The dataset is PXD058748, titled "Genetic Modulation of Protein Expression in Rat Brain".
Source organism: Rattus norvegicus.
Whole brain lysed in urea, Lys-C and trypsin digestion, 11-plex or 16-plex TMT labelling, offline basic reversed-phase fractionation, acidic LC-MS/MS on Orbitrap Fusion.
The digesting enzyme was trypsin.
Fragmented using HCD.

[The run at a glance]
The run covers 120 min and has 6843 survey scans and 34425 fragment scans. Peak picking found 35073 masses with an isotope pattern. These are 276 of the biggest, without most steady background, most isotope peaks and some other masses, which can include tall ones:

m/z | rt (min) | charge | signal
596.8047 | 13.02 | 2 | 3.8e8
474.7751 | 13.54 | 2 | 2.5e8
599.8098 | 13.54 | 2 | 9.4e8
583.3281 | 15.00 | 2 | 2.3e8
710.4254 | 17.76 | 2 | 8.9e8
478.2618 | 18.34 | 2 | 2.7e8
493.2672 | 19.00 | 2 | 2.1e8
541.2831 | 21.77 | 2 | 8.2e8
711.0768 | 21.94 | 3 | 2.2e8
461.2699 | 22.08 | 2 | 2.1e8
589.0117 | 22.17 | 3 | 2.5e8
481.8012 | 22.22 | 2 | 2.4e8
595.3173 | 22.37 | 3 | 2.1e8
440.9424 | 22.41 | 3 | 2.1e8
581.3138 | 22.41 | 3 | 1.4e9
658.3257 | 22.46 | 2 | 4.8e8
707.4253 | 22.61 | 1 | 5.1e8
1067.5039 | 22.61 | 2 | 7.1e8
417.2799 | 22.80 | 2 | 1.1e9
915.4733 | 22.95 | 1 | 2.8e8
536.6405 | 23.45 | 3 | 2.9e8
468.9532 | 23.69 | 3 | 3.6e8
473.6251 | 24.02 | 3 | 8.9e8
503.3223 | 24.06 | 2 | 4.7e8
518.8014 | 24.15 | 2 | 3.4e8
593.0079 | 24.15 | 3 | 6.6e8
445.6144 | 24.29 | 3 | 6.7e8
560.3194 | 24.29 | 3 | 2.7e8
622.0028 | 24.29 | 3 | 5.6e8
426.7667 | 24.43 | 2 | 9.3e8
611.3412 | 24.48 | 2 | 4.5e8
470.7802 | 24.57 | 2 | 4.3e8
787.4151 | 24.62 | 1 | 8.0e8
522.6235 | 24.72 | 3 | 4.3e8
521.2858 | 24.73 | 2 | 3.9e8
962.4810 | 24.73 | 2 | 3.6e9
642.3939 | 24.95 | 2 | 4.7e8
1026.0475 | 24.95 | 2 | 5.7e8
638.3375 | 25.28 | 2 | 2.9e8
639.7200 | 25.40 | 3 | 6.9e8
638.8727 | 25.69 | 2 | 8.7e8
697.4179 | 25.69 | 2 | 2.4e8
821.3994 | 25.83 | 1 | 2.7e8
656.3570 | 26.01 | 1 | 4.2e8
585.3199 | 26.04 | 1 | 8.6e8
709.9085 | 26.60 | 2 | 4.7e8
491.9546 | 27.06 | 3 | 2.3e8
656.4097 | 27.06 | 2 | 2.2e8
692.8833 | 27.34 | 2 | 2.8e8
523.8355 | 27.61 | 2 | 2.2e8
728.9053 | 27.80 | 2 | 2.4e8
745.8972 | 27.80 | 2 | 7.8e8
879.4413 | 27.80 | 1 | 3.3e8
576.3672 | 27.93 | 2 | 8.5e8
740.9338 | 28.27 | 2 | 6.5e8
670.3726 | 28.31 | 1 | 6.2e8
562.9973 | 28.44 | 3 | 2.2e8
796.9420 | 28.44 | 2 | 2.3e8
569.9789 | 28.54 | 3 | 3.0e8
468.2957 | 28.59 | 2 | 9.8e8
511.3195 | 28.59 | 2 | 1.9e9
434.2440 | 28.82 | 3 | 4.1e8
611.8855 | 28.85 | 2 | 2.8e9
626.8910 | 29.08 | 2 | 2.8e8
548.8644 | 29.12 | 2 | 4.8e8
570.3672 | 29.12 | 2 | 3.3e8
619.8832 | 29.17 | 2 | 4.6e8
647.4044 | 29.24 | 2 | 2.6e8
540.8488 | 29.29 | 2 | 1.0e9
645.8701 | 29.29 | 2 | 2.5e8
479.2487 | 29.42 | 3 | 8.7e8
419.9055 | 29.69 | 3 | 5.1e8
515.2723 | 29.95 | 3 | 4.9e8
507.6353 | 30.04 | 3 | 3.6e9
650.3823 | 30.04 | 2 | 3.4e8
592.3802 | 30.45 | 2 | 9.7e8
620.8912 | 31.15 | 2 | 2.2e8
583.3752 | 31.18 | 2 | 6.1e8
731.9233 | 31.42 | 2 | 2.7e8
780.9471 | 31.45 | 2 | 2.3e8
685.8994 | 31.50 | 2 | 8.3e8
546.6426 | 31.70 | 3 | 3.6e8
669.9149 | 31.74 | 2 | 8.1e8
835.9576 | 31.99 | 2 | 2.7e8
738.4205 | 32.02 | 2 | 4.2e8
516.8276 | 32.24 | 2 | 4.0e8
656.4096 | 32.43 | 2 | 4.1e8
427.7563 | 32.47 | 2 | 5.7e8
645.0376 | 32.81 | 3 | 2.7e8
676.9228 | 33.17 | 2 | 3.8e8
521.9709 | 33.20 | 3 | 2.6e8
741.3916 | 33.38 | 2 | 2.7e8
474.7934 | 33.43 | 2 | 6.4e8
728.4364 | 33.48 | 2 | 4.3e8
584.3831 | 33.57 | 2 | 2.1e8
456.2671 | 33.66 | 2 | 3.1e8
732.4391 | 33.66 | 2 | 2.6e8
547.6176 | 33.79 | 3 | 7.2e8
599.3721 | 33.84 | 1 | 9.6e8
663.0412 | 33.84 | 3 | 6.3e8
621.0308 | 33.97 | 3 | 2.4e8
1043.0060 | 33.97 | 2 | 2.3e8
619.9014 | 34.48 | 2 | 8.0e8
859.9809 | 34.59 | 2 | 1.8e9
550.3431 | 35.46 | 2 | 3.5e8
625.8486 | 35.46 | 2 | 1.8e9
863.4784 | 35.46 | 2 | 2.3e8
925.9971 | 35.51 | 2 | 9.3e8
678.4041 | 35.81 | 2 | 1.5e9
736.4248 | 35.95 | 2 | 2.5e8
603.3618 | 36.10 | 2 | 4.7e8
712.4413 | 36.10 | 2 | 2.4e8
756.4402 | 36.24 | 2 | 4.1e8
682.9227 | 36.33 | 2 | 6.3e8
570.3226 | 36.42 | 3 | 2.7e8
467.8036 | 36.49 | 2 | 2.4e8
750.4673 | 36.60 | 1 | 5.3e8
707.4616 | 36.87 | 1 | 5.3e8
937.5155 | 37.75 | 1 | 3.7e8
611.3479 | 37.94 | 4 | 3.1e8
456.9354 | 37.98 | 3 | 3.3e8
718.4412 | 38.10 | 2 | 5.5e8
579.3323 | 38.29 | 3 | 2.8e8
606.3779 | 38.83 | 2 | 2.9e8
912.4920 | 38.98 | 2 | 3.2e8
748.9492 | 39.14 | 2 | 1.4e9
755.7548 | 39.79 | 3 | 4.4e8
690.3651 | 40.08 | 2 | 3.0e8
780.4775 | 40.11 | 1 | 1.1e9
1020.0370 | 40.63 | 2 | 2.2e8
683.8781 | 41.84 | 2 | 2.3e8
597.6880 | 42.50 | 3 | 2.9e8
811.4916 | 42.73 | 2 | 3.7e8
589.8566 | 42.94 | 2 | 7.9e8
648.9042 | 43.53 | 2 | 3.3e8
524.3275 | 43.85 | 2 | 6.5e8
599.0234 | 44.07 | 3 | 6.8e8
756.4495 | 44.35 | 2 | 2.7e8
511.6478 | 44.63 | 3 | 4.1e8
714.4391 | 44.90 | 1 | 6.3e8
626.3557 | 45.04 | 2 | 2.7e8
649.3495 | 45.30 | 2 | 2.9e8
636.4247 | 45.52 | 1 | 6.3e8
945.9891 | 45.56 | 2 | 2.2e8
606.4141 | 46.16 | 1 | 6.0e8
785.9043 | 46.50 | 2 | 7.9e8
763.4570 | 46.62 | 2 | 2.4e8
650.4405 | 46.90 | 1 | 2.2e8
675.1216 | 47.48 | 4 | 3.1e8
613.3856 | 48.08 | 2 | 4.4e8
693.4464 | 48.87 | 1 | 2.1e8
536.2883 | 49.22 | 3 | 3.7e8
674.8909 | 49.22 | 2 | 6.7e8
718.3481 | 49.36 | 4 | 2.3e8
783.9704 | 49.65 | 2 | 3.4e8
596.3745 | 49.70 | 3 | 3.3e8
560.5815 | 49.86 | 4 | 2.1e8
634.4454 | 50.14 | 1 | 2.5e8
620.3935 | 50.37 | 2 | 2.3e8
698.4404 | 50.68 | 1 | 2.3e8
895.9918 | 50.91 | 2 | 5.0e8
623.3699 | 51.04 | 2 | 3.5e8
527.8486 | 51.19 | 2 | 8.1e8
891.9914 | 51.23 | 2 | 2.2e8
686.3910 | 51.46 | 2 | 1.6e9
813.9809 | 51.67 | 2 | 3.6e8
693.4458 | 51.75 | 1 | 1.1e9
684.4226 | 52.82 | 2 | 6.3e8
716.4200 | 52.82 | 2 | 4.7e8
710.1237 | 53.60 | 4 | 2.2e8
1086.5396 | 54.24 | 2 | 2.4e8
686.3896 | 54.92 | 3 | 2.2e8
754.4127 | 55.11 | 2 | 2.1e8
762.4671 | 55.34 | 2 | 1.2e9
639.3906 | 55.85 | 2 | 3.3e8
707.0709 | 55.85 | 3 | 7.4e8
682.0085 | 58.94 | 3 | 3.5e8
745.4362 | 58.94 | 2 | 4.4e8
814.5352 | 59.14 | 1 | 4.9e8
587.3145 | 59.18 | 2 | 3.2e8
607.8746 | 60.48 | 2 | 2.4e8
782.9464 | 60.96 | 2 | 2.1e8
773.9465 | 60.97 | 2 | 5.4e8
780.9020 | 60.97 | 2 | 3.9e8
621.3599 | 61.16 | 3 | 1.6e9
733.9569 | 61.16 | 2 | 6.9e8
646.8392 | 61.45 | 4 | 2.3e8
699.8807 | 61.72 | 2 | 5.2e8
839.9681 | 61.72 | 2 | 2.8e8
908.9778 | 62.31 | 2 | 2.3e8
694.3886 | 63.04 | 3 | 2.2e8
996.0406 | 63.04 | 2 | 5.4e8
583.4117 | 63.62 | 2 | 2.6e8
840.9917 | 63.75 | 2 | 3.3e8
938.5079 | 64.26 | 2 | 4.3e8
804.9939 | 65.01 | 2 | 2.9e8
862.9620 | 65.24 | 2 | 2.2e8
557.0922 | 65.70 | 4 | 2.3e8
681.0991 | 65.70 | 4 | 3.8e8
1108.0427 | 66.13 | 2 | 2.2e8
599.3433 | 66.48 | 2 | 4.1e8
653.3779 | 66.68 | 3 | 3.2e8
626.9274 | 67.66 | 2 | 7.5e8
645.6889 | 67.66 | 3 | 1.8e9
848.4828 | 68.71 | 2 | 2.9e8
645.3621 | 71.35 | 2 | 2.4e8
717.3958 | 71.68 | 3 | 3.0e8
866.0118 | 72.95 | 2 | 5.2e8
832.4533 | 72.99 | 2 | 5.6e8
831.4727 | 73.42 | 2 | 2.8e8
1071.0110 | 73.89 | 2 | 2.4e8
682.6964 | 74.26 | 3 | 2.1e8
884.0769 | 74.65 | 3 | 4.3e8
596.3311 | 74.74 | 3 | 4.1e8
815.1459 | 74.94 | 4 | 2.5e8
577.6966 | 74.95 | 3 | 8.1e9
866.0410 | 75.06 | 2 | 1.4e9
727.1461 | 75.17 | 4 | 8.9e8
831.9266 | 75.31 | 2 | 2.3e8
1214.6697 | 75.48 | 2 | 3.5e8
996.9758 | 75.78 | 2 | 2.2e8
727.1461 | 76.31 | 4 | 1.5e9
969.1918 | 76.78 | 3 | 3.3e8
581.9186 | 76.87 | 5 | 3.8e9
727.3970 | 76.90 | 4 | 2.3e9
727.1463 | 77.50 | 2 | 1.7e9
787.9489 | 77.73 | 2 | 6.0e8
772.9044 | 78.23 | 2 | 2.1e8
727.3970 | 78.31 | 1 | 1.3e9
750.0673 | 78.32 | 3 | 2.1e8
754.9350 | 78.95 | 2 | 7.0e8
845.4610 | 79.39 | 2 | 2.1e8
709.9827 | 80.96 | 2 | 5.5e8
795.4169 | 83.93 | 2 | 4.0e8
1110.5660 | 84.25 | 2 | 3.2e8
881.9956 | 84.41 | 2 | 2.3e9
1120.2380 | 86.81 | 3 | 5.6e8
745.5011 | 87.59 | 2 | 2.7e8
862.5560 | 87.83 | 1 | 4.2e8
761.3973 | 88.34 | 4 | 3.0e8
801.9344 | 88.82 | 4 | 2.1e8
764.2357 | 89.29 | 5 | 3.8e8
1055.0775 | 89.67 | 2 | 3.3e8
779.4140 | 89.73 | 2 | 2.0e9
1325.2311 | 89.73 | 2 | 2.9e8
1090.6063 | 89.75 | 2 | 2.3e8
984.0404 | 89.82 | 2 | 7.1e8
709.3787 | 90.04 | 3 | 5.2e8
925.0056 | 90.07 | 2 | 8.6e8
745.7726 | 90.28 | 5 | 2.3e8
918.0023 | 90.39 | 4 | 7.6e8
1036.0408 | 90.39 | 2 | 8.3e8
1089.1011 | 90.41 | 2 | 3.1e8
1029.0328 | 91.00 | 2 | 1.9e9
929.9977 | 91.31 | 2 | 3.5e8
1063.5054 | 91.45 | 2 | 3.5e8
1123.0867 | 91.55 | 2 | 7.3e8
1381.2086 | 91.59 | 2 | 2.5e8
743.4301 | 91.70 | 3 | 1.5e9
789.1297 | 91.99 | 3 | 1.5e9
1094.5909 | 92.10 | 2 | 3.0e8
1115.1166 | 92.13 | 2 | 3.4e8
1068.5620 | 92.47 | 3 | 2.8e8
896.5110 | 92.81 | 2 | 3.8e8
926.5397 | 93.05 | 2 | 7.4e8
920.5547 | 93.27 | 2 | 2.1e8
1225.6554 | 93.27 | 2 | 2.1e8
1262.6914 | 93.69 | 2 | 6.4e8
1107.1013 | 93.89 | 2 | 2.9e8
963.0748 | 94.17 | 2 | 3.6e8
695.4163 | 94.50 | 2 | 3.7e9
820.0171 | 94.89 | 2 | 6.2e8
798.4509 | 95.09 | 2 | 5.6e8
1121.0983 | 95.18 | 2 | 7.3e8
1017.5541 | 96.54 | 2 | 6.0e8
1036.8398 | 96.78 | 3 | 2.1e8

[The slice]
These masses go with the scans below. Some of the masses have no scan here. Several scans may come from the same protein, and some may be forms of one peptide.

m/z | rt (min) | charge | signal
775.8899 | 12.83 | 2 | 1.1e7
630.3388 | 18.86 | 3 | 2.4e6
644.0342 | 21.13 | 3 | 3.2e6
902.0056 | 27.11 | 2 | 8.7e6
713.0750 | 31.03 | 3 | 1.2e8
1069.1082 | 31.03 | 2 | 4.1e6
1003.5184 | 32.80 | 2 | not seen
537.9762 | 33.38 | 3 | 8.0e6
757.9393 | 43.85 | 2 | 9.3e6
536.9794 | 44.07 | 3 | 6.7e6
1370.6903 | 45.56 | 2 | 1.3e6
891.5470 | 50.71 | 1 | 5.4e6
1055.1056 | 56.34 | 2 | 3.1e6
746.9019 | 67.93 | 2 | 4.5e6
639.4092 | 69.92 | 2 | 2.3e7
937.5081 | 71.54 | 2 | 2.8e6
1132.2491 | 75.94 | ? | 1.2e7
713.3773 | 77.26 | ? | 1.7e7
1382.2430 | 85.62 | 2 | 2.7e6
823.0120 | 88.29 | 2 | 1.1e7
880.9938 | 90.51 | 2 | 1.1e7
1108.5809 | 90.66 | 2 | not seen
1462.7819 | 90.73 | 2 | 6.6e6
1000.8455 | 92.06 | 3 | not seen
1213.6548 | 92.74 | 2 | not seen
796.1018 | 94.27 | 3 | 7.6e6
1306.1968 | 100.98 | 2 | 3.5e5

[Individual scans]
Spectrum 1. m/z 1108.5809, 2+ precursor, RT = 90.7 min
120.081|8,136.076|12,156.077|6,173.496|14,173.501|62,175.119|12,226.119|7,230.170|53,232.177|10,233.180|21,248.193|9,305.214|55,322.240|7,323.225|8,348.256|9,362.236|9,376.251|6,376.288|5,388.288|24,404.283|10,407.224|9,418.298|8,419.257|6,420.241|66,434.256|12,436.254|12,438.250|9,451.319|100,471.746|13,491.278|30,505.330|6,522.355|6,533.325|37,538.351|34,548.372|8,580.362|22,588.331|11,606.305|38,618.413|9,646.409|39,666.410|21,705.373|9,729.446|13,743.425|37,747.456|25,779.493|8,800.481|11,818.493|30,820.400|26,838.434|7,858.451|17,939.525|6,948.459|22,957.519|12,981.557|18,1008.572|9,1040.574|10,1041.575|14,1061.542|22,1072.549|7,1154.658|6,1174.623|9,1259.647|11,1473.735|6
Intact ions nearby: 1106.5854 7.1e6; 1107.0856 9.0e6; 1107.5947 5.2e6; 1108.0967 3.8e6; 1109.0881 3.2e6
Potential peptides:
  [TMTpro]-DLLTAYYDVDYEK[TMTpro] (prob. 99%)
Source protein: Protein disulfide-isomerase A3 (Pdia3, P11598)
Peak annotations: 136.076 (immonium Y) | 305.214 (tag ion) | 420.241 (b1) | 451.319 (y1) | 505.330 (a2) | 533.325 (b2) | 580.362 (y2) | 618.413 (a3) | 646.409 (b3) | 729.446 (b4-H2O) | 743.425 (y3) | 747.456 (b4) | 800.481 (b5-H2O) | 818.493 (b5) | 858.451 (y4) | 957.519 (y5) | 981.557 (b6) | 1072.549 (y6) | 1259.647 (b8) | 1473.735 (b10)

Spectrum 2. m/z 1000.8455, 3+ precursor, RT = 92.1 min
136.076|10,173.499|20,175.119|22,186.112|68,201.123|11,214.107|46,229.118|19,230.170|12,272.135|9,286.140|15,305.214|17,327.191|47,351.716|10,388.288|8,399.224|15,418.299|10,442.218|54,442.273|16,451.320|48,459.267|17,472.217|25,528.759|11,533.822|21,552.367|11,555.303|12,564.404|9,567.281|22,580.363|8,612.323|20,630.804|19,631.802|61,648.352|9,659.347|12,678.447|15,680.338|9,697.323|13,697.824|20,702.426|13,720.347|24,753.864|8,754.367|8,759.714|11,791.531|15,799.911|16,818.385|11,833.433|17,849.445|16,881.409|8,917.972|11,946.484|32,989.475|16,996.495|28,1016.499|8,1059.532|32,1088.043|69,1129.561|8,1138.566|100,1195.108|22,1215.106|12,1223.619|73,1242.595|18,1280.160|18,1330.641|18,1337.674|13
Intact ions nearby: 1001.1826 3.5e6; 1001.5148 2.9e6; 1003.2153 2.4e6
Potential peptides:
  [TMTpro]-HPC[Carbamidomethyl]EDIFGVQLEGAFPDTMTK[TMTpro] (prob. 90%)
Source protein: tRNA-dihydrouridine(47) synthase [NAD(P)(+)]-like (Dus3l, Q3KRC5)
Peak annotations: 305.214 (tag ion) | 442.273 (b1) | 451.320 (y1) | 472.217 (b5++) | 528.759 (b6++) | 552.367 (y2) | 630.804 (b8++) | 680.338 (b9++) | 1242.595 (b8-H2O)

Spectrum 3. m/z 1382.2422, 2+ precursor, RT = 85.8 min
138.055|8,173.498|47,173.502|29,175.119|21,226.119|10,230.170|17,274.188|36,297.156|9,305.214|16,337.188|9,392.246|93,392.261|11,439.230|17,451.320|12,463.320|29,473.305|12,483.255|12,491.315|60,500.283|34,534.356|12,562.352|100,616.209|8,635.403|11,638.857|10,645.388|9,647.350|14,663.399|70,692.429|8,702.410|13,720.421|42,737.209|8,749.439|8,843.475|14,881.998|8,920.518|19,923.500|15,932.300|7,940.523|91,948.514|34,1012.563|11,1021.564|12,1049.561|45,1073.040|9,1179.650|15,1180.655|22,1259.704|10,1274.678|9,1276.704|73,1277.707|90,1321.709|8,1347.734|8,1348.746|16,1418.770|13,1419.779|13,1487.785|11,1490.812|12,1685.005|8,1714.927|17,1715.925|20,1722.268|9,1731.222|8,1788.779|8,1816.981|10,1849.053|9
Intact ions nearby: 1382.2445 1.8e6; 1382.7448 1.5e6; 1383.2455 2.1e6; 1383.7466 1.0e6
Potential peptides:
  [TMTpro]-SVATGPMTPQAAAPPAAPPVFPEVR (prob. 99%)
Source protein: G protein-regulated inducer of neurite outgrowth 1 (Gprin1, A0A8I6AJM0)
Peak annotations: 175.119 (y1) | 226.119 (internal PQ) | 274.188 (y2) | 297.156 (internal PQA) | 305.214 (tag ion) | 337.188 (internal AAPP) | 392.246 (b1) | 439.230 (internal PQAAA) | 463.320 (a2) | 473.305 (b2-H2O) | 483.255 (y4-NH3) | 491.315 (b2) | 500.283 (y4) | 534.356 (a3) | 562.352 (b3) | 635.403 (a4) | 638.857 (y12++) | 645.388 (b4-H2O) | 647.350 (y5) | 663.399 (b4) | 692.429 (a5) | 702.410 (b5-H2O) | 720.421 (b5) | 843.475 (y7) | 920.518 (a7) | 923.500 (y8-NH3) | 940.523 (y8) | 948.514 (b7) | 1021.564 (a8) | 1049.561 (b8) | 1179.650 (y11) | 1274.678 (b10) | 1276.704 (y12) | 1277.707 (y12 M+1) | 1347.734 (y13) | 1418.770 (y14) | 1419.779 (y14 M+1) | 1487.785 (b13) | 1714.927 (y17) | 1715.925 (y17 M+1)

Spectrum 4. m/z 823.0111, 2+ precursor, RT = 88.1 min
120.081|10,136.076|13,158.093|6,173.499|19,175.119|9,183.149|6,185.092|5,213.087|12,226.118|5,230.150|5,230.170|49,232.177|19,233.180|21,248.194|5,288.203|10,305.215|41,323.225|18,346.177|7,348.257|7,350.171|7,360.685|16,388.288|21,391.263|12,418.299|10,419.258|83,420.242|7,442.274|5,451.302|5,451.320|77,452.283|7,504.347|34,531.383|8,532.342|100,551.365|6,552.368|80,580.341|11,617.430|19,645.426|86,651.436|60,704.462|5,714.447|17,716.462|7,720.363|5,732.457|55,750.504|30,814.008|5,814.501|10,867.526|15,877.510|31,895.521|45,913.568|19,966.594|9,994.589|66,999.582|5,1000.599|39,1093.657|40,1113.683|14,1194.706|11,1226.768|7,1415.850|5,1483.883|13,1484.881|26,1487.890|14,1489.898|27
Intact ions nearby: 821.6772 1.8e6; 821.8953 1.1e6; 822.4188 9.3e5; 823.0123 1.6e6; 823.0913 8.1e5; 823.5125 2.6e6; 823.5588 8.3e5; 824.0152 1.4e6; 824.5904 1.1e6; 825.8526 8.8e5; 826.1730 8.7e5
Potential peptides:
  [TMTpro]-NLISYVVTK[TMTpro] (prob. 99%)
Source protein: LETM1 domain containing 1 (Letmd1, B0K026)
Peak annotations: 136.076 (immonium Y) | 305.215 (tag ion) | 350.171 (internal SYV) | 391.263 (a1) | 419.258 (b1) | 451.320 (y1) | 504.347 (a2) | 532.342 (b2) | 552.368 (y2) | 617.430 (a3) | 645.426 (b3) | 651.436 (y3) | 704.462 (a4) | 714.447 (b4-H2O) | 732.457 (b4) | 750.504 (y4) | 814.008 (prec-H2O++) | 814.501 (prec-NH3++) | 867.526 (a5) | 877.510 (b5-H2O) | 895.521 (b5) | 913.568 (y5) | 966.594 (a6) | 994.589 (b6) | 1000.599 (y6) | 1093.657 (b7) | 1113.683 (y7) | 1194.706 (b8) | 1226.768 (y8)

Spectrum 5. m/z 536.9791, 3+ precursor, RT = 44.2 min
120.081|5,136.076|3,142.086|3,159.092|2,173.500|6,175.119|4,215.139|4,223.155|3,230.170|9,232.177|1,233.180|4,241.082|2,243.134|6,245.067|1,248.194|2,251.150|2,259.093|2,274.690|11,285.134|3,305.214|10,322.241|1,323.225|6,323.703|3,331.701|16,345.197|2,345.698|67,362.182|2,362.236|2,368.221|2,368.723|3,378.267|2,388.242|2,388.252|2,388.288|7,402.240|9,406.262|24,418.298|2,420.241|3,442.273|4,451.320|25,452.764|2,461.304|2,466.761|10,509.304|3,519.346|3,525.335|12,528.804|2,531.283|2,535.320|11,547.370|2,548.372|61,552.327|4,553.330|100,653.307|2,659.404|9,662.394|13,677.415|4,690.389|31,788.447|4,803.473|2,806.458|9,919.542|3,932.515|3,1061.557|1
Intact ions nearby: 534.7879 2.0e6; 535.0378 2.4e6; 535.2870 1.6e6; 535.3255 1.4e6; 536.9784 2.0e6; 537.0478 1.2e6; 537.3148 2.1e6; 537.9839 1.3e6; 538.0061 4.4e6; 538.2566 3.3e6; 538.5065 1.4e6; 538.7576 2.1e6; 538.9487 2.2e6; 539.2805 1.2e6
Potential peptides:
  [TMTpro]-TFHIEEPK[TMTpro] (prob. 99%)
Source protein: Phosphatidylinositol glycan anchor biosynthesis, class T (Pigt, A0A8I6GIH3)
Peak annotations: 120.081 (immonium F) | 215.139 (internal IE-CO) | 223.155 (internal HI-CO) | 241.082 (internal EE-H2O) | 243.134 (internal IE) | 251.150 (internal HI) | 259.093 (internal EE) | 274.690 (y2++) | 285.134 (internal FH) | 305.214 (tag ion) | 345.698 (b3++) | 378.267 (a1) | 402.240 (b4++) | 406.262 (b1) | 451.320 (y1) | 466.761 (b5++) | 525.335 (a2) | 528.804 (y6++) | 531.283 (b6++) | 535.320 (b2-H2O) | 548.372 (y2) | 553.330 (b2) | 659.404 (y3-H2O) | 662.394 (a3) | 677.415 (y3) | 690.389 (b3) | 788.447 (y4-H2O) | 803.473 (b4) | 806.458 (y4) | 919.542 (y5) | 932.515 (b5) | 1061.557 (b6)

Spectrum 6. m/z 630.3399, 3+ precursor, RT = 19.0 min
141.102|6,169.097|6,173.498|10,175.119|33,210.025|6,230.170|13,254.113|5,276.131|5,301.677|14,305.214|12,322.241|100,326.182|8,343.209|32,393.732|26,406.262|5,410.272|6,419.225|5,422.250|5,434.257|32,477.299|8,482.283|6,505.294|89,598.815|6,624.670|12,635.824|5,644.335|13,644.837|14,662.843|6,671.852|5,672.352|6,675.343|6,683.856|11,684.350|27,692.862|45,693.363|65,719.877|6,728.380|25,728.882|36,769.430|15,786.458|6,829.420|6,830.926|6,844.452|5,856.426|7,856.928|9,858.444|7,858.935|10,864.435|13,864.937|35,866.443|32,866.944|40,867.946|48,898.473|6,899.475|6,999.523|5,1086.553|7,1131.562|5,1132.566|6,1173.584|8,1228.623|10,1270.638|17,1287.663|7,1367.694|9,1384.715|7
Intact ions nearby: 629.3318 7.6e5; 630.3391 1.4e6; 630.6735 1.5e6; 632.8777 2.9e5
Potential peptides:
  [TMTpro]-EAPPSSTESSIRPAR (prob. 90%)
Source protein: Oxidation resistance protein 1 (Oxr1, Q4V8B0)
Peak annotations: 141.102 (internal AP-CO) | 169.097 (internal AP) | 175.119 (y1) | 305.214 (tag ion) | 326.182 (y3-NH3) | 343.209 (y3) | 393.732 (y7++) | 406.262 (a1) | 434.257 (b1) | 477.299 (a2) | 482.283 (y4-NH3) | 505.294 (b2) | 624.670 (prec-NH3+++) | 635.824 (y12-NH3++) | 644.335 (y12++) | 644.837 (y12++ M+1) | 683.856 (y13-H2O++) | 684.350 (y13-NH3++) | 692.862 (y13++) | 693.363 (y13++ M+1) | 728.380 (y14++) | 728.882 (y14++ M+1) | 769.430 (y7-NH3) | 786.458 (y7) | 898.473 (y8-NH3) | 899.475 (y8-NH3 M+1) | 999.523 (y9-NH3) | 1086.553 (y10-NH3) | 1173.584 (y11-NH3) | 1270.638 (y12-NH3) | 1287.663 (y12) | 1367.694 (y13-NH3) | 1384.715 (y13)

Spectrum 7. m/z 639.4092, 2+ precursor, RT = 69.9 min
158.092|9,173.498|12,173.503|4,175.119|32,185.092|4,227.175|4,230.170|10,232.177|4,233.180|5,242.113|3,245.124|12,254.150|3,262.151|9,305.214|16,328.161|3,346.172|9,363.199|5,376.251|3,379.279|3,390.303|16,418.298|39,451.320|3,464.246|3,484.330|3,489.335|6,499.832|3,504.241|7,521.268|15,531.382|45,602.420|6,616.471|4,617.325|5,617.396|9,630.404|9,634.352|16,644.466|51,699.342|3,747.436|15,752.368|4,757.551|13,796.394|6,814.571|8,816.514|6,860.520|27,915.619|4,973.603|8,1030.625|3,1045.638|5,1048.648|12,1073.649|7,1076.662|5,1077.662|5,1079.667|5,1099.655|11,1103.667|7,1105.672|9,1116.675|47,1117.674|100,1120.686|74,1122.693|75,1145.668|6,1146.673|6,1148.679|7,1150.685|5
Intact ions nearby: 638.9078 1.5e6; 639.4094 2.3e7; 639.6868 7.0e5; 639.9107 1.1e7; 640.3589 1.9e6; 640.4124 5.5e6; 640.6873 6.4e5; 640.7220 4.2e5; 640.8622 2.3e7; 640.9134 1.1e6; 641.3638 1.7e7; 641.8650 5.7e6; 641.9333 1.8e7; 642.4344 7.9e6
Potential peptides:
  [TMTpro]-LLIIGTTSR (prob. 99%)
Source protein: Vesicle-fusing ATPase (Nsf, Q9QUL6)
Peak annotations: 158.092 (y1-NH3) | 175.119 (y1) | 227.175 (internal LI) | 245.124 (y2-NH3) | 262.151 (y2) | 305.214 (tag ion) | 346.172 (y3-NH3) | 363.199 (y3) | 390.303 (a1) | 418.298 (b1) | 464.246 (y4) | 504.241 (y5-NH3) | 521.268 (y5) | 531.382 (b2) | 616.471 (a3) | 617.325 (y6-NH3) | 630.404 (prec-H2O++) | 634.352 (y6) | 644.466 (b3) | 747.436 (y7) | 757.551 (b4) | 814.571 (b5) | 860.520 (y8) | 915.619 (b6)

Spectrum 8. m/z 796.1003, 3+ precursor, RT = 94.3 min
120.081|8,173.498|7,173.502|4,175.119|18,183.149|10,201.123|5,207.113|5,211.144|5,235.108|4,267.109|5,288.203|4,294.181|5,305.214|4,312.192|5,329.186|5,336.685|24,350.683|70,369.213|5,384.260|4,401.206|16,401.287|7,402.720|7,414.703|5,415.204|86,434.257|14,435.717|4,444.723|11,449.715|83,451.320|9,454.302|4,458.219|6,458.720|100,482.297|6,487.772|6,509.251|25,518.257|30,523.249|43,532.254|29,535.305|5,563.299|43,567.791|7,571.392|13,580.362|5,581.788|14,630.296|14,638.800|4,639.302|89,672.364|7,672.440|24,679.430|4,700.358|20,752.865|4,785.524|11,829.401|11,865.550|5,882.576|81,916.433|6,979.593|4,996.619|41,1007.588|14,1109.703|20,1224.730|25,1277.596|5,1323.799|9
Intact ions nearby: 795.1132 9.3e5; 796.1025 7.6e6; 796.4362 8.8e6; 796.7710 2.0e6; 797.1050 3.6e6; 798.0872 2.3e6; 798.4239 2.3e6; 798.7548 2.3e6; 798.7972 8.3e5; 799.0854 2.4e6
Potential peptides:
  [TMTpro]-EEHESFVDINPLTGIILR (prob. 99%)
Source protein: Lysosome membrane protein 2 (Scarb2, P27615)
Peak annotations: 120.081 (immonium F) | 175.119 (y1) | 183.149 (internal PL-CO) | 207.113 (internal SF-CO) | 211.144 (internal PL) | 235.108 (internal SF) | 267.109 (internal EH) | 288.203 (y2) | 294.181 (internal PLT-H2O) | 305.214 (tag ion) | 312.192 (internal PLT) | 350.683 (b3++) | 369.213 (internal PLTG) | 384.260 (y3-NH3) | 401.287 (y3) | 415.204 (b4++) | 434.257 (b1) | 449.715 (b5-H2O++) | 458.720 (b5++) | 482.297 (internal PLTGI) | 523.249 (b6-H2O++) | 532.254 (b6++) | 535.305 (a2) | 563.299 (b2) | 571.392 (y5) | 581.788 (b7++) | 630.296 (b8-H2O++) | 639.302 (b8++) | 672.364 (a3) | 672.440 (y6) | 700.358 (b3) | 752.865 (b10++) | 785.524 (y7) | 829.401 (b4) | 865.550 (y8-NH3) | 882.576 (y8) | 916.433 (b5) | 979.593 (y9-NH3) | 996.619 (y9) | 1109.703 (y10) | 1224.730 (y11) | 1277.596 (b8) | 1323.799 (y12)

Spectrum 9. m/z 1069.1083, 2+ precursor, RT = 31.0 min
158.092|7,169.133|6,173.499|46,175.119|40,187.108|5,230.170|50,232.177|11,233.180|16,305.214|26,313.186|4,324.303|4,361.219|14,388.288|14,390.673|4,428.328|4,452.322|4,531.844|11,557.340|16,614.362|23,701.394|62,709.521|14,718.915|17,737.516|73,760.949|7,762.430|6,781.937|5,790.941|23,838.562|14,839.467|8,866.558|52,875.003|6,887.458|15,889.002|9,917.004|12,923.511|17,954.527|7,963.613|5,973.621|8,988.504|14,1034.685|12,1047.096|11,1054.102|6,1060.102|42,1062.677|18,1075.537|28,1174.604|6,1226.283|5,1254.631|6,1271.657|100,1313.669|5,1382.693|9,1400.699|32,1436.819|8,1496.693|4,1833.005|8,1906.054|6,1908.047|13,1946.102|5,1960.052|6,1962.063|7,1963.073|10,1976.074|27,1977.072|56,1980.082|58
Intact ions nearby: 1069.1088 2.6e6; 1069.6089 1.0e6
Potential peptides:
  [TMTpro]-K[TMTpro]EPVSTGESGPVSVR (prob. 99%)
Source protein: G protein-regulated inducer of neurite outgrowth 1 (Gprin1, A0A8I6AJM0)
Peak annotations: 158.092 (y1-NH3) | 175.119 (y1) | 187.108 (internal VS) | 305.214 (tag ion) | 361.219 (y3) | 557.340 (y5) | 614.362 (y6) | 701.394 (y7) | 709.521 (a1) | 718.915 (b8++) | 737.516 (b1) | 762.430 (b9++) | 781.937 (b10-H2O++) | 790.941 (b10++) | 838.562 (a2) | 839.467 (b11++) | 866.558 (b2) | 887.458 (y9) | 889.002 (b12++) | 923.511 (b13-H2O++) | 963.613 (b3) | 988.504 (y10) | 1034.685 (a4) | 1060.102 (prec-H2O++) | 1062.677 (b4) | 1075.537 (y11) | 1174.604 (y12) | 1254.631 (y13-NH3) | 1271.657 (y13) | 1382.693 (y14-H2O) | 1400.699 (y14) | 1436.819 (b8)

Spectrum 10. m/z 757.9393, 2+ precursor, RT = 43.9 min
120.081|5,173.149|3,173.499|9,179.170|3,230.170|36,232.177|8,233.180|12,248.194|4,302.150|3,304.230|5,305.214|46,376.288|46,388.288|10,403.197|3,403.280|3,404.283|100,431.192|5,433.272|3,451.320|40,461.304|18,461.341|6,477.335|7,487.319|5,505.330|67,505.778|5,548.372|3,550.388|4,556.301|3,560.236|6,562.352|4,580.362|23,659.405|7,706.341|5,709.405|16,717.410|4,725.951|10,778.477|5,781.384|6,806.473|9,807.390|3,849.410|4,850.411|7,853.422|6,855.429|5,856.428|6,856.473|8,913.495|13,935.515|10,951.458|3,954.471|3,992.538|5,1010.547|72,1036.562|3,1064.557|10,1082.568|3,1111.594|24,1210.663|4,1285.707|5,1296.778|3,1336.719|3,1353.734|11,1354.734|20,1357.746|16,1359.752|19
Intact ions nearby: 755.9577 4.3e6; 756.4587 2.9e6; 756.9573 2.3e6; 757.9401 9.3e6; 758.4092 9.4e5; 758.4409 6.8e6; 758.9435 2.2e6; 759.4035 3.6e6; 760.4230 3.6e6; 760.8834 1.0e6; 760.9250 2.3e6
Potential peptides:
  [TMTpro]-VTPGFEEK[TMTpro] (prob. 99%)
Source protein: Acyl-CoA synthetase family member 3 (Acsf3, D3ZUX7)
Peak annotations: 120.081 (immonium F) | 302.150 (internal PGF) | 305.214 (tag ion) | 376.288 (a1) | 403.197 (internal TPGF) | 404.283 (b1) | 431.192 (internal PGFE) | 451.320 (y1) | 477.335 (a2) | 487.319 (b2-H2O) | 505.330 (b2) | 505.778 (y6++) | 556.301 (y7++) | 560.236 (internal PGFEE) | 562.352 (y2-H2O) | 580.362 (y2) | 659.405 (b4) | 709.405 (y3) | 778.477 (a5) | 806.473 (b5) | 856.473 (y4) | 913.495 (y5) | 935.515 (b6) | 992.538 (y6-H2O) | 1010.547 (y6) | 1036.562 (a7) | 1064.557 (b7) | 1111.594 (y7)

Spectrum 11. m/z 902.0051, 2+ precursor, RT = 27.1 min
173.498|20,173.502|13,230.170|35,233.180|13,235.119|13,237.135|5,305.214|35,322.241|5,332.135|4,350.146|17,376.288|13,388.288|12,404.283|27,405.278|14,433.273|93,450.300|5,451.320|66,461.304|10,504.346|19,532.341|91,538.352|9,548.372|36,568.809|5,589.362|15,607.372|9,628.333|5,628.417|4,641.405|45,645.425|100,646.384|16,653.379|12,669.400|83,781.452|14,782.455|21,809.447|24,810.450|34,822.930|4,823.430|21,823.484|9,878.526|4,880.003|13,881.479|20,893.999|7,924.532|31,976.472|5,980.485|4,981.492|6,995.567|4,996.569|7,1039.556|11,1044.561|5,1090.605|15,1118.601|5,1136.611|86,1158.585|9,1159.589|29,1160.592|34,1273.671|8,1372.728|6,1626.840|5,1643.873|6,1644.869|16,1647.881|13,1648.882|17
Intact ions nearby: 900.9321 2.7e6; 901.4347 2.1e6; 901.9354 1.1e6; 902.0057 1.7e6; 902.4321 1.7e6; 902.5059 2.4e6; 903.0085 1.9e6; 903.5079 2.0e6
Potential peptides:
  [TMTpro]-VGQGYPHDPPK[TMTpro] (prob. 99%)
Source protein: Charged multivesicular body protein 2A (Ube2m, A0A8I5ZYZ8)
Peak annotations: 305.214 (tag ion) | 350.146 (internal PHD) | 376.288 (a1) | 404.283 (b1) | 451.320 (y1) | 461.304 (b2) | 548.372 (y2) | 589.362 (b3) | 645.425 (y3) | 646.384 (b4) | 781.452 (a5) | 809.447 (b5) | 1158.585 (b8)

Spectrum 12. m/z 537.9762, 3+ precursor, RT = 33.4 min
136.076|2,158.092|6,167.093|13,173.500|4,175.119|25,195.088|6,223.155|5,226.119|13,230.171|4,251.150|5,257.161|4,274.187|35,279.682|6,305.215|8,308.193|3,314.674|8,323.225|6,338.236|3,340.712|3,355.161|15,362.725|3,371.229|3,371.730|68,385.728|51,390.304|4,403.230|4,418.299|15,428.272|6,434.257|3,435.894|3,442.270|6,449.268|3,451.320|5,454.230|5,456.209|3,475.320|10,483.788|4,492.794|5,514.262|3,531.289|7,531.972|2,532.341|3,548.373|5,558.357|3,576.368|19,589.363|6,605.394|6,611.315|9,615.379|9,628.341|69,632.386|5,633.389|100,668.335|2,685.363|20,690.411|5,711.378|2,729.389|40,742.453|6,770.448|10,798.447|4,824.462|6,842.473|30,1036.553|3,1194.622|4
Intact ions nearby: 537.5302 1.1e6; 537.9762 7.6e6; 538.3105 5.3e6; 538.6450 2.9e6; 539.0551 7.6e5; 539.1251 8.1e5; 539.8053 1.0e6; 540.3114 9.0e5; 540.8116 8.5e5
Potential peptides:
  [TMTpro]-LGTGHLTPQEVR (prob. 99%)
Source protein: LETM1 domain containing 1 (Letmd1, B0K026)
Peak annotations: 158.092 (y1-NH3) | 167.093 (internal GH-CO) | 175.119 (y1) | 195.088 (internal GH) | 223.155 (internal HL-CO) | 226.119 (internal PQ) | 251.150 (internal HL) | 257.161 (y2-NH3) | 274.187 (y2) | 305.215 (tag ion) | 314.674 (y5++) | 355.161 (internal PQE) | 385.728 (b5++) | 390.304 (a1) | 403.230 (y3) | 418.299 (b1) | 442.270 (b6++) | 454.230 (internal PQEV) | 456.209 (internal TPQE) | 475.320 (b2) | 483.788 (b7-H2O++) | 492.794 (b7++) | 514.262 (y4-NH3) | 531.289 (y4) | 531.972 (prec-H2O+++) | 548.373 (a3) | 558.357 (b3-H2O) | 576.368 (b3) | 605.394 (a4) | 611.315 (y5-NH3) | 615.379 (b4-H2O) | 628.341 (y5) | 633.389 (b4) | 711.378 (y6-H2O) | 729.389 (y6) | 742.453 (a5) | 770.448 (b5) | 824.462 (y7-H2O) | 842.473 (y7) | 1036.553 (y9) | 1194.622 (y11)

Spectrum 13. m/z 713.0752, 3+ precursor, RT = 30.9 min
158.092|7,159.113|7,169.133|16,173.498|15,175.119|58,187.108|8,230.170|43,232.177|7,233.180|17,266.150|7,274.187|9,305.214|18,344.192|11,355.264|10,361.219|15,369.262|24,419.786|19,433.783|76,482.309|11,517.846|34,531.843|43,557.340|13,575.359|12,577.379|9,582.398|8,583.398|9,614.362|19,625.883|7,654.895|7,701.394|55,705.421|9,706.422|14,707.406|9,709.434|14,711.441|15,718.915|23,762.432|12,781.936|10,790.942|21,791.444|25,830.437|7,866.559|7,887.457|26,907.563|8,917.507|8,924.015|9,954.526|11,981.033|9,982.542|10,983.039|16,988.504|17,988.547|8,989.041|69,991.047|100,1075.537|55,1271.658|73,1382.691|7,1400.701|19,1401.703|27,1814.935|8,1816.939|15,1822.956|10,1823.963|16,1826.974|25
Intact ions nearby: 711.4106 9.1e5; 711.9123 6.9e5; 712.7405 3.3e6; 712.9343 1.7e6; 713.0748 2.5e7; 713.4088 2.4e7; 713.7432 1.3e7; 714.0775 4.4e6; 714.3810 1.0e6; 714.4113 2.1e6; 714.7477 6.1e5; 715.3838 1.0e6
The same neutral mass as scan 9, at another charge and at about the same time. The peaks in common include scan 9's y5, y6, y7, y9, y10, y11, y13 and y14.
Potential peptides:
  [TMTpro]-K[TMTpro]EPVSTGESGPVSVR (prob. 99%)
Source protein: G protein-regulated inducer of neurite outgrowth 1 (Gprin1, A0A8I6AJM0)
Peak annotations: 158.092 (y1-NH3) | 159.113 (internal VS-CO) | 175.119 (y1) | 187.108 (internal VS) | 274.187 (y2) | 305.214 (tag ion) | 344.192 (y3-NH3) | 361.219 (y3) | 369.262 (b1++) | 433.783 (b2++) | 482.309 (b3++) | 531.843 (b4++) | 557.340 (y5) | 575.359 (b5++) | 614.362 (y6) | 625.883 (b6++) | 701.394 (y7) | 707.406 (prec-NH3+++) | 718.915 (b8++) | 762.432 (b9++) | 781.936 (b10-H2O++) | 790.942 (b10++) | 791.444 (b10++ M+1) | 830.437 (y8) | 866.559 (b2) | 887.457 (y9) | 988.504 (y10) | 1075.537 (y11) | 1271.658 (y13) | 1382.691 (y14-H2O) | 1400.701 (y14) | 1401.703 (y14 M+1)

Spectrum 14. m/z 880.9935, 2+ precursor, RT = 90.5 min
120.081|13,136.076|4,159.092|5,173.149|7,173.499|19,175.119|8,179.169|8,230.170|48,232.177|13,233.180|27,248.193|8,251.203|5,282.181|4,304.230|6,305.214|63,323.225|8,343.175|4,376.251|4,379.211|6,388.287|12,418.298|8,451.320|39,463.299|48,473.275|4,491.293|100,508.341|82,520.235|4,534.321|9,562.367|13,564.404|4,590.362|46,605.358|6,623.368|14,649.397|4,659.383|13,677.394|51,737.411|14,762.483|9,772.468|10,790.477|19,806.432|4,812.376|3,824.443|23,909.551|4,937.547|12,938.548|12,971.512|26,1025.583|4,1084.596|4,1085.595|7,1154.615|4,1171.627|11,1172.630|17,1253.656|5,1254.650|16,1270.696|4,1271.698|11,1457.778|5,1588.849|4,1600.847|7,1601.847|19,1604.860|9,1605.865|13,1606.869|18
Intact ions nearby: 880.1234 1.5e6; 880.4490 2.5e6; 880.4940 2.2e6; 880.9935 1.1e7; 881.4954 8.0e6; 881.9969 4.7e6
Potential peptides:
  [TMTpro]-WVSIFSNDGK[TMTpro] (prob. 99%)
Source protein: Tripartite motif-containing protein 2 (Trim2, D3ZQG6)
Peak annotations: 120.081 (immonium F) | 159.092 (immonium W) | 305.214 (tag ion) | 451.320 (y1) | 463.299 (a1) | 491.293 (b1) | 508.341 (y2) | 562.367 (a2) | 590.362 (b2) | 605.358 (y3-H2O) | 623.368 (y3) | 649.397 (a3) | 659.383 (b3-H2O) | 677.394 (b3) | 737.411 (y4) | 762.483 (a4) | 772.468 (b4-H2O) | 790.477 (b4) | 806.432 (y5-H2O) | 824.443 (y5) | 909.551 (a5) | 937.547 (b5) | 938.548 (b5 M+1) | 971.512 (y6) | 1084.596 (y7) | 1171.627 (y8) | 1253.656 (b8) | 1270.696 (y9)

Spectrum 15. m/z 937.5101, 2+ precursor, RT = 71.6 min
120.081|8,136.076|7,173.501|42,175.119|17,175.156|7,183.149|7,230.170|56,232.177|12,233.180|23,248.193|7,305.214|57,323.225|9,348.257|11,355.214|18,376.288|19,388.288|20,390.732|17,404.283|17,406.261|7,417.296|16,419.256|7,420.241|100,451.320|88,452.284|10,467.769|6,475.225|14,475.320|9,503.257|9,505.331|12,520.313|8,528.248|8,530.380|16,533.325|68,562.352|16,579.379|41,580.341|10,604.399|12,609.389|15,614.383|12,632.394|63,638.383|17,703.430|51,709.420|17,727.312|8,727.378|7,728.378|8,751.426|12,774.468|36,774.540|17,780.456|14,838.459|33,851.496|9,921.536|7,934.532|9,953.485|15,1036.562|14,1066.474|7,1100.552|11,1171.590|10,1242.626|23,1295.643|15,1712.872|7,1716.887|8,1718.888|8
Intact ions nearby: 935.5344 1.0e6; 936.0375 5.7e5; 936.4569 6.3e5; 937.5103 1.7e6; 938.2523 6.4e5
Potential peptides:
  [TMTpro]-DLVAAFDSGDQK[TMTpro] (prob. 99%)
Source protein: LisH domain-containing protein ARMC9 (Armc9, A1A5P5)
Peak annotations: 120.081 (immonium F) | 305.214 (tag ion) | 420.241 (b1) | 451.320 (y1) | 505.331 (a2) | 533.325 (b2) | 562.352 (y2-NH3) | 579.379 (y2) | 604.399 (a3) | 614.383 (b3-H2O) | 632.394 (b3) | 703.430 (b4) | 751.426 (y4) | 774.468 (b5) | 838.459 (y5) | 921.536 (b6) | 953.485 (y6) | 1036.562 (b7) | 1100.552 (y7) | 1171.590 (y8) | 1242.626 (y9) | 1295.643 (b10)
Probable co-eluting peptide: [TMTpro]-GLYAAATVISSPSTEELSHDQGDR, 3+, precursor 936.80. Ions: 175.119 (y1) | 475.225 (y4) | 475.320 (b2) | 638.383 (b3) | 709.420 (b4) | 727.312 (y6) | 780.456 (b5) | 851.496 (b6)

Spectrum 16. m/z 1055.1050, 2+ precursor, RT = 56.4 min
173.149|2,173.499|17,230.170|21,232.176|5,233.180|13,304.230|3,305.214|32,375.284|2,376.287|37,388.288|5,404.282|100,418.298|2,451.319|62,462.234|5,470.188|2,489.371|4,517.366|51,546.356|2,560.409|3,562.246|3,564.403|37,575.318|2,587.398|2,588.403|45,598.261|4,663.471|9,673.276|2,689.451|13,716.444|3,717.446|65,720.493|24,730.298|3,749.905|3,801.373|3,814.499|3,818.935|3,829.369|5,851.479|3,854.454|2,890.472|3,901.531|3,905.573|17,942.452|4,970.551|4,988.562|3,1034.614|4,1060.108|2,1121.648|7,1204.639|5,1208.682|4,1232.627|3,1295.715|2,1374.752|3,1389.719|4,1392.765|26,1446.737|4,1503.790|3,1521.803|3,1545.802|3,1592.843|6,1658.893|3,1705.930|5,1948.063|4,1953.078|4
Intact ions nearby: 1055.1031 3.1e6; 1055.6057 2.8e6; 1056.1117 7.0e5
Potential peptides:
  [TMTpro]-VIAEPSSSEGQGVLK[TMTpro] (prob. 99%)
Source protein: Integrin subunit alpha D (Itgam, A0A0G2K4L8)
Peak annotations: 305.214 (tag ion) | 376.287 (a1) | 404.282 (b1) | 451.319 (y1) | 489.371 (a2) | 517.366 (b2) | 560.409 (a3) | 564.403 (y2) | 588.403 (b3) | 663.471 (y3) | 689.451 (a4) | 717.446 (b4) | 720.493 (y4) | 814.499 (b5) | 901.531 (b6) | 905.573 (y6) | 970.551 (b7-H2O) | 988.562 (b7) | 1034.614 (y7) | 1121.648 (y8) | 1204.639 (b9) | 1208.682 (y9) | 1295.715 (y10) | 1374.752 (y11-H2O) | 1389.719 (b11) | 1392.765 (y11) | 1446.737 (b12) | 1503.790 (y12-H2O) | 1521.803 (y12) | 1545.802 (b13) | 1592.843 (y13) | 1658.893 (b14) | 1705.930 (y14)

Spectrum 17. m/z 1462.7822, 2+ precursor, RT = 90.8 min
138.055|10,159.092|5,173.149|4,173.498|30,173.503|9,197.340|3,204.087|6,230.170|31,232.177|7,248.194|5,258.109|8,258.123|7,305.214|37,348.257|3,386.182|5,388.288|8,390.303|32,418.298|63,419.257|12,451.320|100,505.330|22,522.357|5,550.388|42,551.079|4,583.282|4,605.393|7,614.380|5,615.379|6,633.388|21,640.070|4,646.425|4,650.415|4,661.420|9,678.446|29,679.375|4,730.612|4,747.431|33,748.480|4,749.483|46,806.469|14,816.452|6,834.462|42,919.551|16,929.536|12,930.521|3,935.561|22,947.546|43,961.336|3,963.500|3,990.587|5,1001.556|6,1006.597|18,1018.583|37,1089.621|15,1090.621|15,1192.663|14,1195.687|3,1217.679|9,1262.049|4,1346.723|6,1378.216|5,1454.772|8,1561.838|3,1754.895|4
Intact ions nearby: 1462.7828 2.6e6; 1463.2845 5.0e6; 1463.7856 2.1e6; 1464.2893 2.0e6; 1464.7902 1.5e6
Potential peptides:
  [TMTpro]-LSQNSLAAQEEGSLGEAWAQVK[TMTpro] (prob. 99%)
Source protein: Growth arrest-specific protein 7 (Gas7, O55148)
Peak annotations: 159.092 (immonium W) | 258.109 (internal QE) | 258.123 (internal AW) | 305.214 (tag ion) | 386.182 (internal WAQ) | 390.303 (a1) | 418.298 (b1) | 451.320 (y1) | 505.330 (b2) | 550.388 (y2) | 605.393 (a3) | 615.379 (b3-H2O) | 633.388 (b3) | 661.420 (y3-NH3) | 678.446 (y3) | 747.431 (b4) | 749.483 (y4) | 806.469 (a5) | 816.452 (b5-H2O) | 834.462 (b5) | 919.551 (a6) | 929.536 (b6-H2O) | 930.521 (b6-NH3) | 935.561 (y5) | 947.546 (b6) | 990.587 (a7) | 1001.556 (b7-NH3) | 1006.597 (y6) | 1018.583 (b7) | 1089.621 (b8) | 1090.621 (b8 M+1) | 1192.663 (y8) | 1217.679 (b9) | 1346.723 (b10)

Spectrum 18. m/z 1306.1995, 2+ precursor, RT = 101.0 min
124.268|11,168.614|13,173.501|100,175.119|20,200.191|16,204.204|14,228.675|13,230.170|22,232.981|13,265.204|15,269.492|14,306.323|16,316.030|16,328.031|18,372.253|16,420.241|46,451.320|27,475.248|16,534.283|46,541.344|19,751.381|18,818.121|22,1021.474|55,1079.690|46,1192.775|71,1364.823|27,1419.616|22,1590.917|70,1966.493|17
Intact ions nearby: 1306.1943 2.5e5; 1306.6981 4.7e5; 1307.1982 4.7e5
Potential peptides:
  [TMTpro]-DNLGSDDPEGDIPVLLQAVLAR (prob. 90%)
Source protein: Nipped-B protein (Nipbl, A0A0G2K0J4)
Peak annotations: 175.119 (y1) | 420.241 (b1) | 534.283 (b2) | 1021.474 (b7) | 1079.690 (y10) | 1192.775 (y11) | 1364.823 (y13) | 1419.616 (b11) | 1590.917 (y15)

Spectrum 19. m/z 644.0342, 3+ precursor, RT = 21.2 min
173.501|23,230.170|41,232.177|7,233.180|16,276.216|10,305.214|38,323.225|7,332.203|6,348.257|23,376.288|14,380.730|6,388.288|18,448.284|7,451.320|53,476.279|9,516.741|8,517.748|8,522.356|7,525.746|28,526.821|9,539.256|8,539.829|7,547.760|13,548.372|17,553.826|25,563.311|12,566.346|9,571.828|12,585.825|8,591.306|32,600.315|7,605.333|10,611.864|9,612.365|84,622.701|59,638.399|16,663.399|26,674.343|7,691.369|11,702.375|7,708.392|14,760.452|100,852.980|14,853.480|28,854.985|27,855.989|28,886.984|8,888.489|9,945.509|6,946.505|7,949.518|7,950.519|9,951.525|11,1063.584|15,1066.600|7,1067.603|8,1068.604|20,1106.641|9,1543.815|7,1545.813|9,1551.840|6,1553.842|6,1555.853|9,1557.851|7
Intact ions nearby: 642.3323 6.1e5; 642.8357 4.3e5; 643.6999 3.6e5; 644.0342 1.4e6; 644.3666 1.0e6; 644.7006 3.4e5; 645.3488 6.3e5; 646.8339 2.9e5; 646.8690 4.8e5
Potential peptides:
  [TMTpro]-GNDM[Oxidation]K[TMTpro]PPDK[TMTpro] (prob. 99%)
Source protein: G protein-regulated inducer of neurite outgrowth 1 (Gprin1, A0A8I6AJM0)
Peak annotations: 305.214 (tag ion) | 332.203 (y3++) | 380.730 (y4++) | 448.284 (a2) | 451.320 (y1) | 476.279 (b2) | 563.311 (a3) | 566.346 (y2) | 585.825 (b5++) | 591.306 (b3) | 622.701 (prec-CH4SO+++) | 663.399 (y3) | 674.343 (b4-CH4SO) | 760.452 (y4) | 1106.641 (b5-CH4SO) | 1551.840 (y8-NH3)

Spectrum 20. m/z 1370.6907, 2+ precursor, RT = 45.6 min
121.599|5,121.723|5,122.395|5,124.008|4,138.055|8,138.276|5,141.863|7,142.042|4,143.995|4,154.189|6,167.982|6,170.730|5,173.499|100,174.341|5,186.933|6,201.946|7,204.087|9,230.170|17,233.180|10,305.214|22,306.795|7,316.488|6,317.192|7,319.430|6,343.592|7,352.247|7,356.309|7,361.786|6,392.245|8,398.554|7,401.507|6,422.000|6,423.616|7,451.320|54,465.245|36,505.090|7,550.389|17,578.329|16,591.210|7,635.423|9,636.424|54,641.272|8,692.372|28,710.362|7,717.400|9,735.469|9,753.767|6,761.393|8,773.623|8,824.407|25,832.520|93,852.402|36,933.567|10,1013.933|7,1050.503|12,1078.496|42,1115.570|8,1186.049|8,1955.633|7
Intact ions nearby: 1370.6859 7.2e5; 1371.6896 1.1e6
Potential peptides:
  [TMTpro]-C[Carbamidomethyl]LNC[Carbamidomethyl]PEPQC[Carbamidomethyl]SSVATPGQVK[TMTpro] (prob. 99%)
Source protein: E3 ubiquitin-protein ligase RNF14 (Rnf14, A6J3G1)
Peak annotations: 305.214 (tag ion) | 451.320 (y1) | 465.245 (b1) | 550.389 (y2) | 578.329 (b2) | 692.372 (b3) | 735.469 (y4) | 824.407 (a4) | 832.520 (y5) | 852.402 (b4) | 933.567 (y6) | 1050.503 (a6) | 1078.496 (b6)

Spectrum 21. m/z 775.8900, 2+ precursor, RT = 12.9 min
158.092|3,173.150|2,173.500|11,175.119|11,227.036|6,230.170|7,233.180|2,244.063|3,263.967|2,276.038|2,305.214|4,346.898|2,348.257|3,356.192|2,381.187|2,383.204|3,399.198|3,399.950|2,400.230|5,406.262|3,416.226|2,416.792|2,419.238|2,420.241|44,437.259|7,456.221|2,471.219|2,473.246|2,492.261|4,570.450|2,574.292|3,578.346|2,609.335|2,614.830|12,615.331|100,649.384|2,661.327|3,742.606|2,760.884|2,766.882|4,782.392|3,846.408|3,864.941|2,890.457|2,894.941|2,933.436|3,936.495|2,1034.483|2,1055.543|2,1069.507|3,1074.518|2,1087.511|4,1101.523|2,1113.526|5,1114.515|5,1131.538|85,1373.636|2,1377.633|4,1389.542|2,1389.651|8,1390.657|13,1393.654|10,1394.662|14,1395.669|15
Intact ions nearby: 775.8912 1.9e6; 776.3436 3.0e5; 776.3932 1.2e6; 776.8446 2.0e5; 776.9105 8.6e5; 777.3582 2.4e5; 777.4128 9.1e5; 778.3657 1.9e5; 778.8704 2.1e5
Potential peptides:
  [TMTpro]-DPTSANSTGPSGR (prob. 99%)
Source protein: G protein-regulated inducer of neurite outgrowth 1 (Gprin1, A0A8I6AJM0)
Peak annotations: 158.092 (y1-NH3) | 175.119 (y1) | 305.214 (tag ion) | 399.198 (y4-NH3) | 416.226 (y4) | 420.241 (b1) | 456.221 (y5-NH3) | 471.219 (internal PTSAN) | 473.246 (y5) | 574.292 (y6) | 661.327 (y7) | 766.882 (prec-H2O++) | 846.408 (y9) | 890.457 (b6) | 933.436 (y10) | 1034.483 (y11) | 1113.526 (y12-H2O) | 1114.515 (y12-NH3) | 1131.538 (y12)

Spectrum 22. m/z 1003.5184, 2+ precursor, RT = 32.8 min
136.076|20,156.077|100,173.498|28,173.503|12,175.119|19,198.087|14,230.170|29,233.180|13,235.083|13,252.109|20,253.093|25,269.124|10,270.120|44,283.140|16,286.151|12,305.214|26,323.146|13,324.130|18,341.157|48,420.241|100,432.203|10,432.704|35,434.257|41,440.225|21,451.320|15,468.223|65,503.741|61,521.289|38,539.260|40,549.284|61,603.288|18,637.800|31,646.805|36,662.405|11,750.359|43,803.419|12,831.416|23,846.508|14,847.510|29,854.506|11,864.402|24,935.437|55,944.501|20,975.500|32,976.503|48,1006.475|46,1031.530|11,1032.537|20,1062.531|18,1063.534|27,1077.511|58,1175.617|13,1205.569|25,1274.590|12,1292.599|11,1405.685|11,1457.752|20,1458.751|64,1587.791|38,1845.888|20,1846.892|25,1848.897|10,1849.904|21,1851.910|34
Potential peptides:
  [TMTpro]-DEPGQLSPGVQYQQR (prob. 90%)
Source protein: Cyclin-dependent kinase 18 (Cdk18, O35832)
Peak annotations: 136.076 (immonium Y) | 175.119 (y1) | 283.140 (internal PGQ) | 286.151 (y2-NH3) | 305.214 (tag ion) | 420.241 (b1) | 521.289 (a2) | 549.284 (b2) | 803.419 (a5) | 831.416 (b5) | 944.501 (b6) | 975.500 (y8) | 1031.530 (b7) | 1062.531 (y9) | 1175.617 (y10) | 1457.752 (y13)

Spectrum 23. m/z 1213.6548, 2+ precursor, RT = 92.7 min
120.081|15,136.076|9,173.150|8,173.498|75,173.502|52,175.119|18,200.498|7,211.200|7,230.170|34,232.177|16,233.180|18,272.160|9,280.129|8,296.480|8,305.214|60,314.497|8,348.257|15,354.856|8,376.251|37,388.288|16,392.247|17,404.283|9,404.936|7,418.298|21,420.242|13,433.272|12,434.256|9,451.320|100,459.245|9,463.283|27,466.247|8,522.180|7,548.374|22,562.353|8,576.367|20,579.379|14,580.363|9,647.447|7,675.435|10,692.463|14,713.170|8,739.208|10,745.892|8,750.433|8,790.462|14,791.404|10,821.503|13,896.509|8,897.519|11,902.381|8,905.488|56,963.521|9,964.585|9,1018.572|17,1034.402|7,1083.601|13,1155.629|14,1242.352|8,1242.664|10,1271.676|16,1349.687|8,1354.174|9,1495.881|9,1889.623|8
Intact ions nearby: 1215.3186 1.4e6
Potential peptides:
  [TMTpro]-ASIVDDIHSTFDELQK[TMTpro] (prob. 99%)
Source protein: Tripartite motif-containing protein 2 (Trim2, D3ZQG6)
Peak annotations: 120.081 (immonium F) | 305.214 (tag ion) | 348.257 (a1) | 376.251 (b1) | 451.320 (y1) | 463.283 (b2) | 548.374 (a3) | 562.353 (y2-NH3) | 576.367 (b3) | 579.379 (y2) | 675.435 (b4) | 692.463 (y3) | 745.892 (b11++) | 790.462 (b5) | 821.503 (y4) | 905.488 (b6) | 1018.572 (b7) | 1083.601 (y6) | 1155.629 (b8) | 1242.664 (b9) | 1271.676 (y8)

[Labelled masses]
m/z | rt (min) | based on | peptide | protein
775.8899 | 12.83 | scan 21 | [TMTpro]-DPTSANSTGPSGR | Gprin1
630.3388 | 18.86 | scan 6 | [TMTpro]-EAPPSSTESSIRPAR | Oxr1
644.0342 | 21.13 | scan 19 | [TMTpro]-GNDM[Oxidation]K[TMTpro]PPDK[TMTpro] | Gprin1
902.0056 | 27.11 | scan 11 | [TMTpro]-VGQGYPHDPPK[TMTpro] | Ube2m
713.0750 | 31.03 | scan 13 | [TMTpro]-K[TMTpro]EPVSTGESGPVSVR | Gprin1
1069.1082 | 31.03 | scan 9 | [TMTpro]-K[TMTpro]EPVSTGESGPVSVR | Gprin1
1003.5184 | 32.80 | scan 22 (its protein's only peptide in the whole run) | [TMTpro]-DEPGQLSPGVQYQQR | Cdk18 (rests on one peptide)
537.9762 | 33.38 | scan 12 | [TMTpro]-LGTGHLTPQEVR | Letmd1
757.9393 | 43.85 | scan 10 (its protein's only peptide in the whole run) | [TMTpro]-VTPGFEEK[TMTpro] | Acsf3 (rests on one peptide)
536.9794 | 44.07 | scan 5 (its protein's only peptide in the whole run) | [TMTpro]-TFHIEEPK[TMTpro] | Pigt (rests on one peptide)
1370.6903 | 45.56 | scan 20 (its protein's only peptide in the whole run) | [TMTpro]-C[Carbamidomethyl]LNC[Carbamidomethyl]PEPQC[Carbamidomethyl]SSVATPGQVK[TMTpro] | Rnf14 (rests on one peptide)
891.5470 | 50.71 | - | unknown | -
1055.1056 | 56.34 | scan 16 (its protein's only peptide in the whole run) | [TMTpro]-VIAEPSSSEGQGVLK[TMTpro] | Itgam (rests on one peptide)
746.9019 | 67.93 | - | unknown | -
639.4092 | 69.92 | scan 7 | [TMTpro]-LLIIGTTSR | Nsf
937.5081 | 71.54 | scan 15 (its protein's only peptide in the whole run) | [TMTpro]-DLVAAFDSGDQK[TMTpro] | Armc9 (rests on one peptide)
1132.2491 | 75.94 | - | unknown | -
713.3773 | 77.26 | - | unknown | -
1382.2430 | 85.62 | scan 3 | [TMTpro]-SVATGPMTPQAAAPPAAPPVFPEVR | Gprin1
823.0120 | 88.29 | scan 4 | [TMTpro]-NLISYVVTK[TMTpro] | Letmd1
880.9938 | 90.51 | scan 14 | [TMTpro]-WVSIFSNDGK[TMTpro] | Trim2
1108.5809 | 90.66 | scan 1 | [TMTpro]-DLLTAYYDVDYEK[TMTpro] | Pdia3
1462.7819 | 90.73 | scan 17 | [TMTpro]-LSQNSLAAQEEGSLGEAWAQVK[TMTpro] | Gas7
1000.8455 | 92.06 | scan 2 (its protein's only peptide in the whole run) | [TMTpro]-HPC[Carbamidomethyl]EDIFGVQLEGAFPDTMTK[TMTpro] | Dus3l (rests on one peptide)
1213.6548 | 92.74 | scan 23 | [TMTpro]-ASIVDDIHSTFDELQK[TMTpro] | Trim2
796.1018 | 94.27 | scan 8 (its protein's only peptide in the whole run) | [TMTpro]-EEHESFVDINPLTGIILR | Scarb2 (rests on one peptide)
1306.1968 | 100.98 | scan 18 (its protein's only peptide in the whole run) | [TMTpro]-DNLGSDDPEGDIPVLLQAVLAR | Nipbl (rests on one peptide)

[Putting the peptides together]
- Scans 3, 9, 13, 19 and 21: 4 peptides of G protein-regulated inducer of neurite outgrowth 1 (Gprin1, A0A8I6AJM0). These scans cover residues 224-232, 297-311, 330-342 and 772-796 of its 914 residues.
- Scans 4 and 12: 2 peptides of LETM1 domain containing 1 (Letmd1, B0K026). These scans cover residues 55-63 and 293-304 of its 371 residues.
- Scans 14 and 23: 2 peptides of Tripartite motif-containing protein 2 (Trim2, D3ZQG6). These scans cover residues 198-213 and 556-565 of its 744 residues.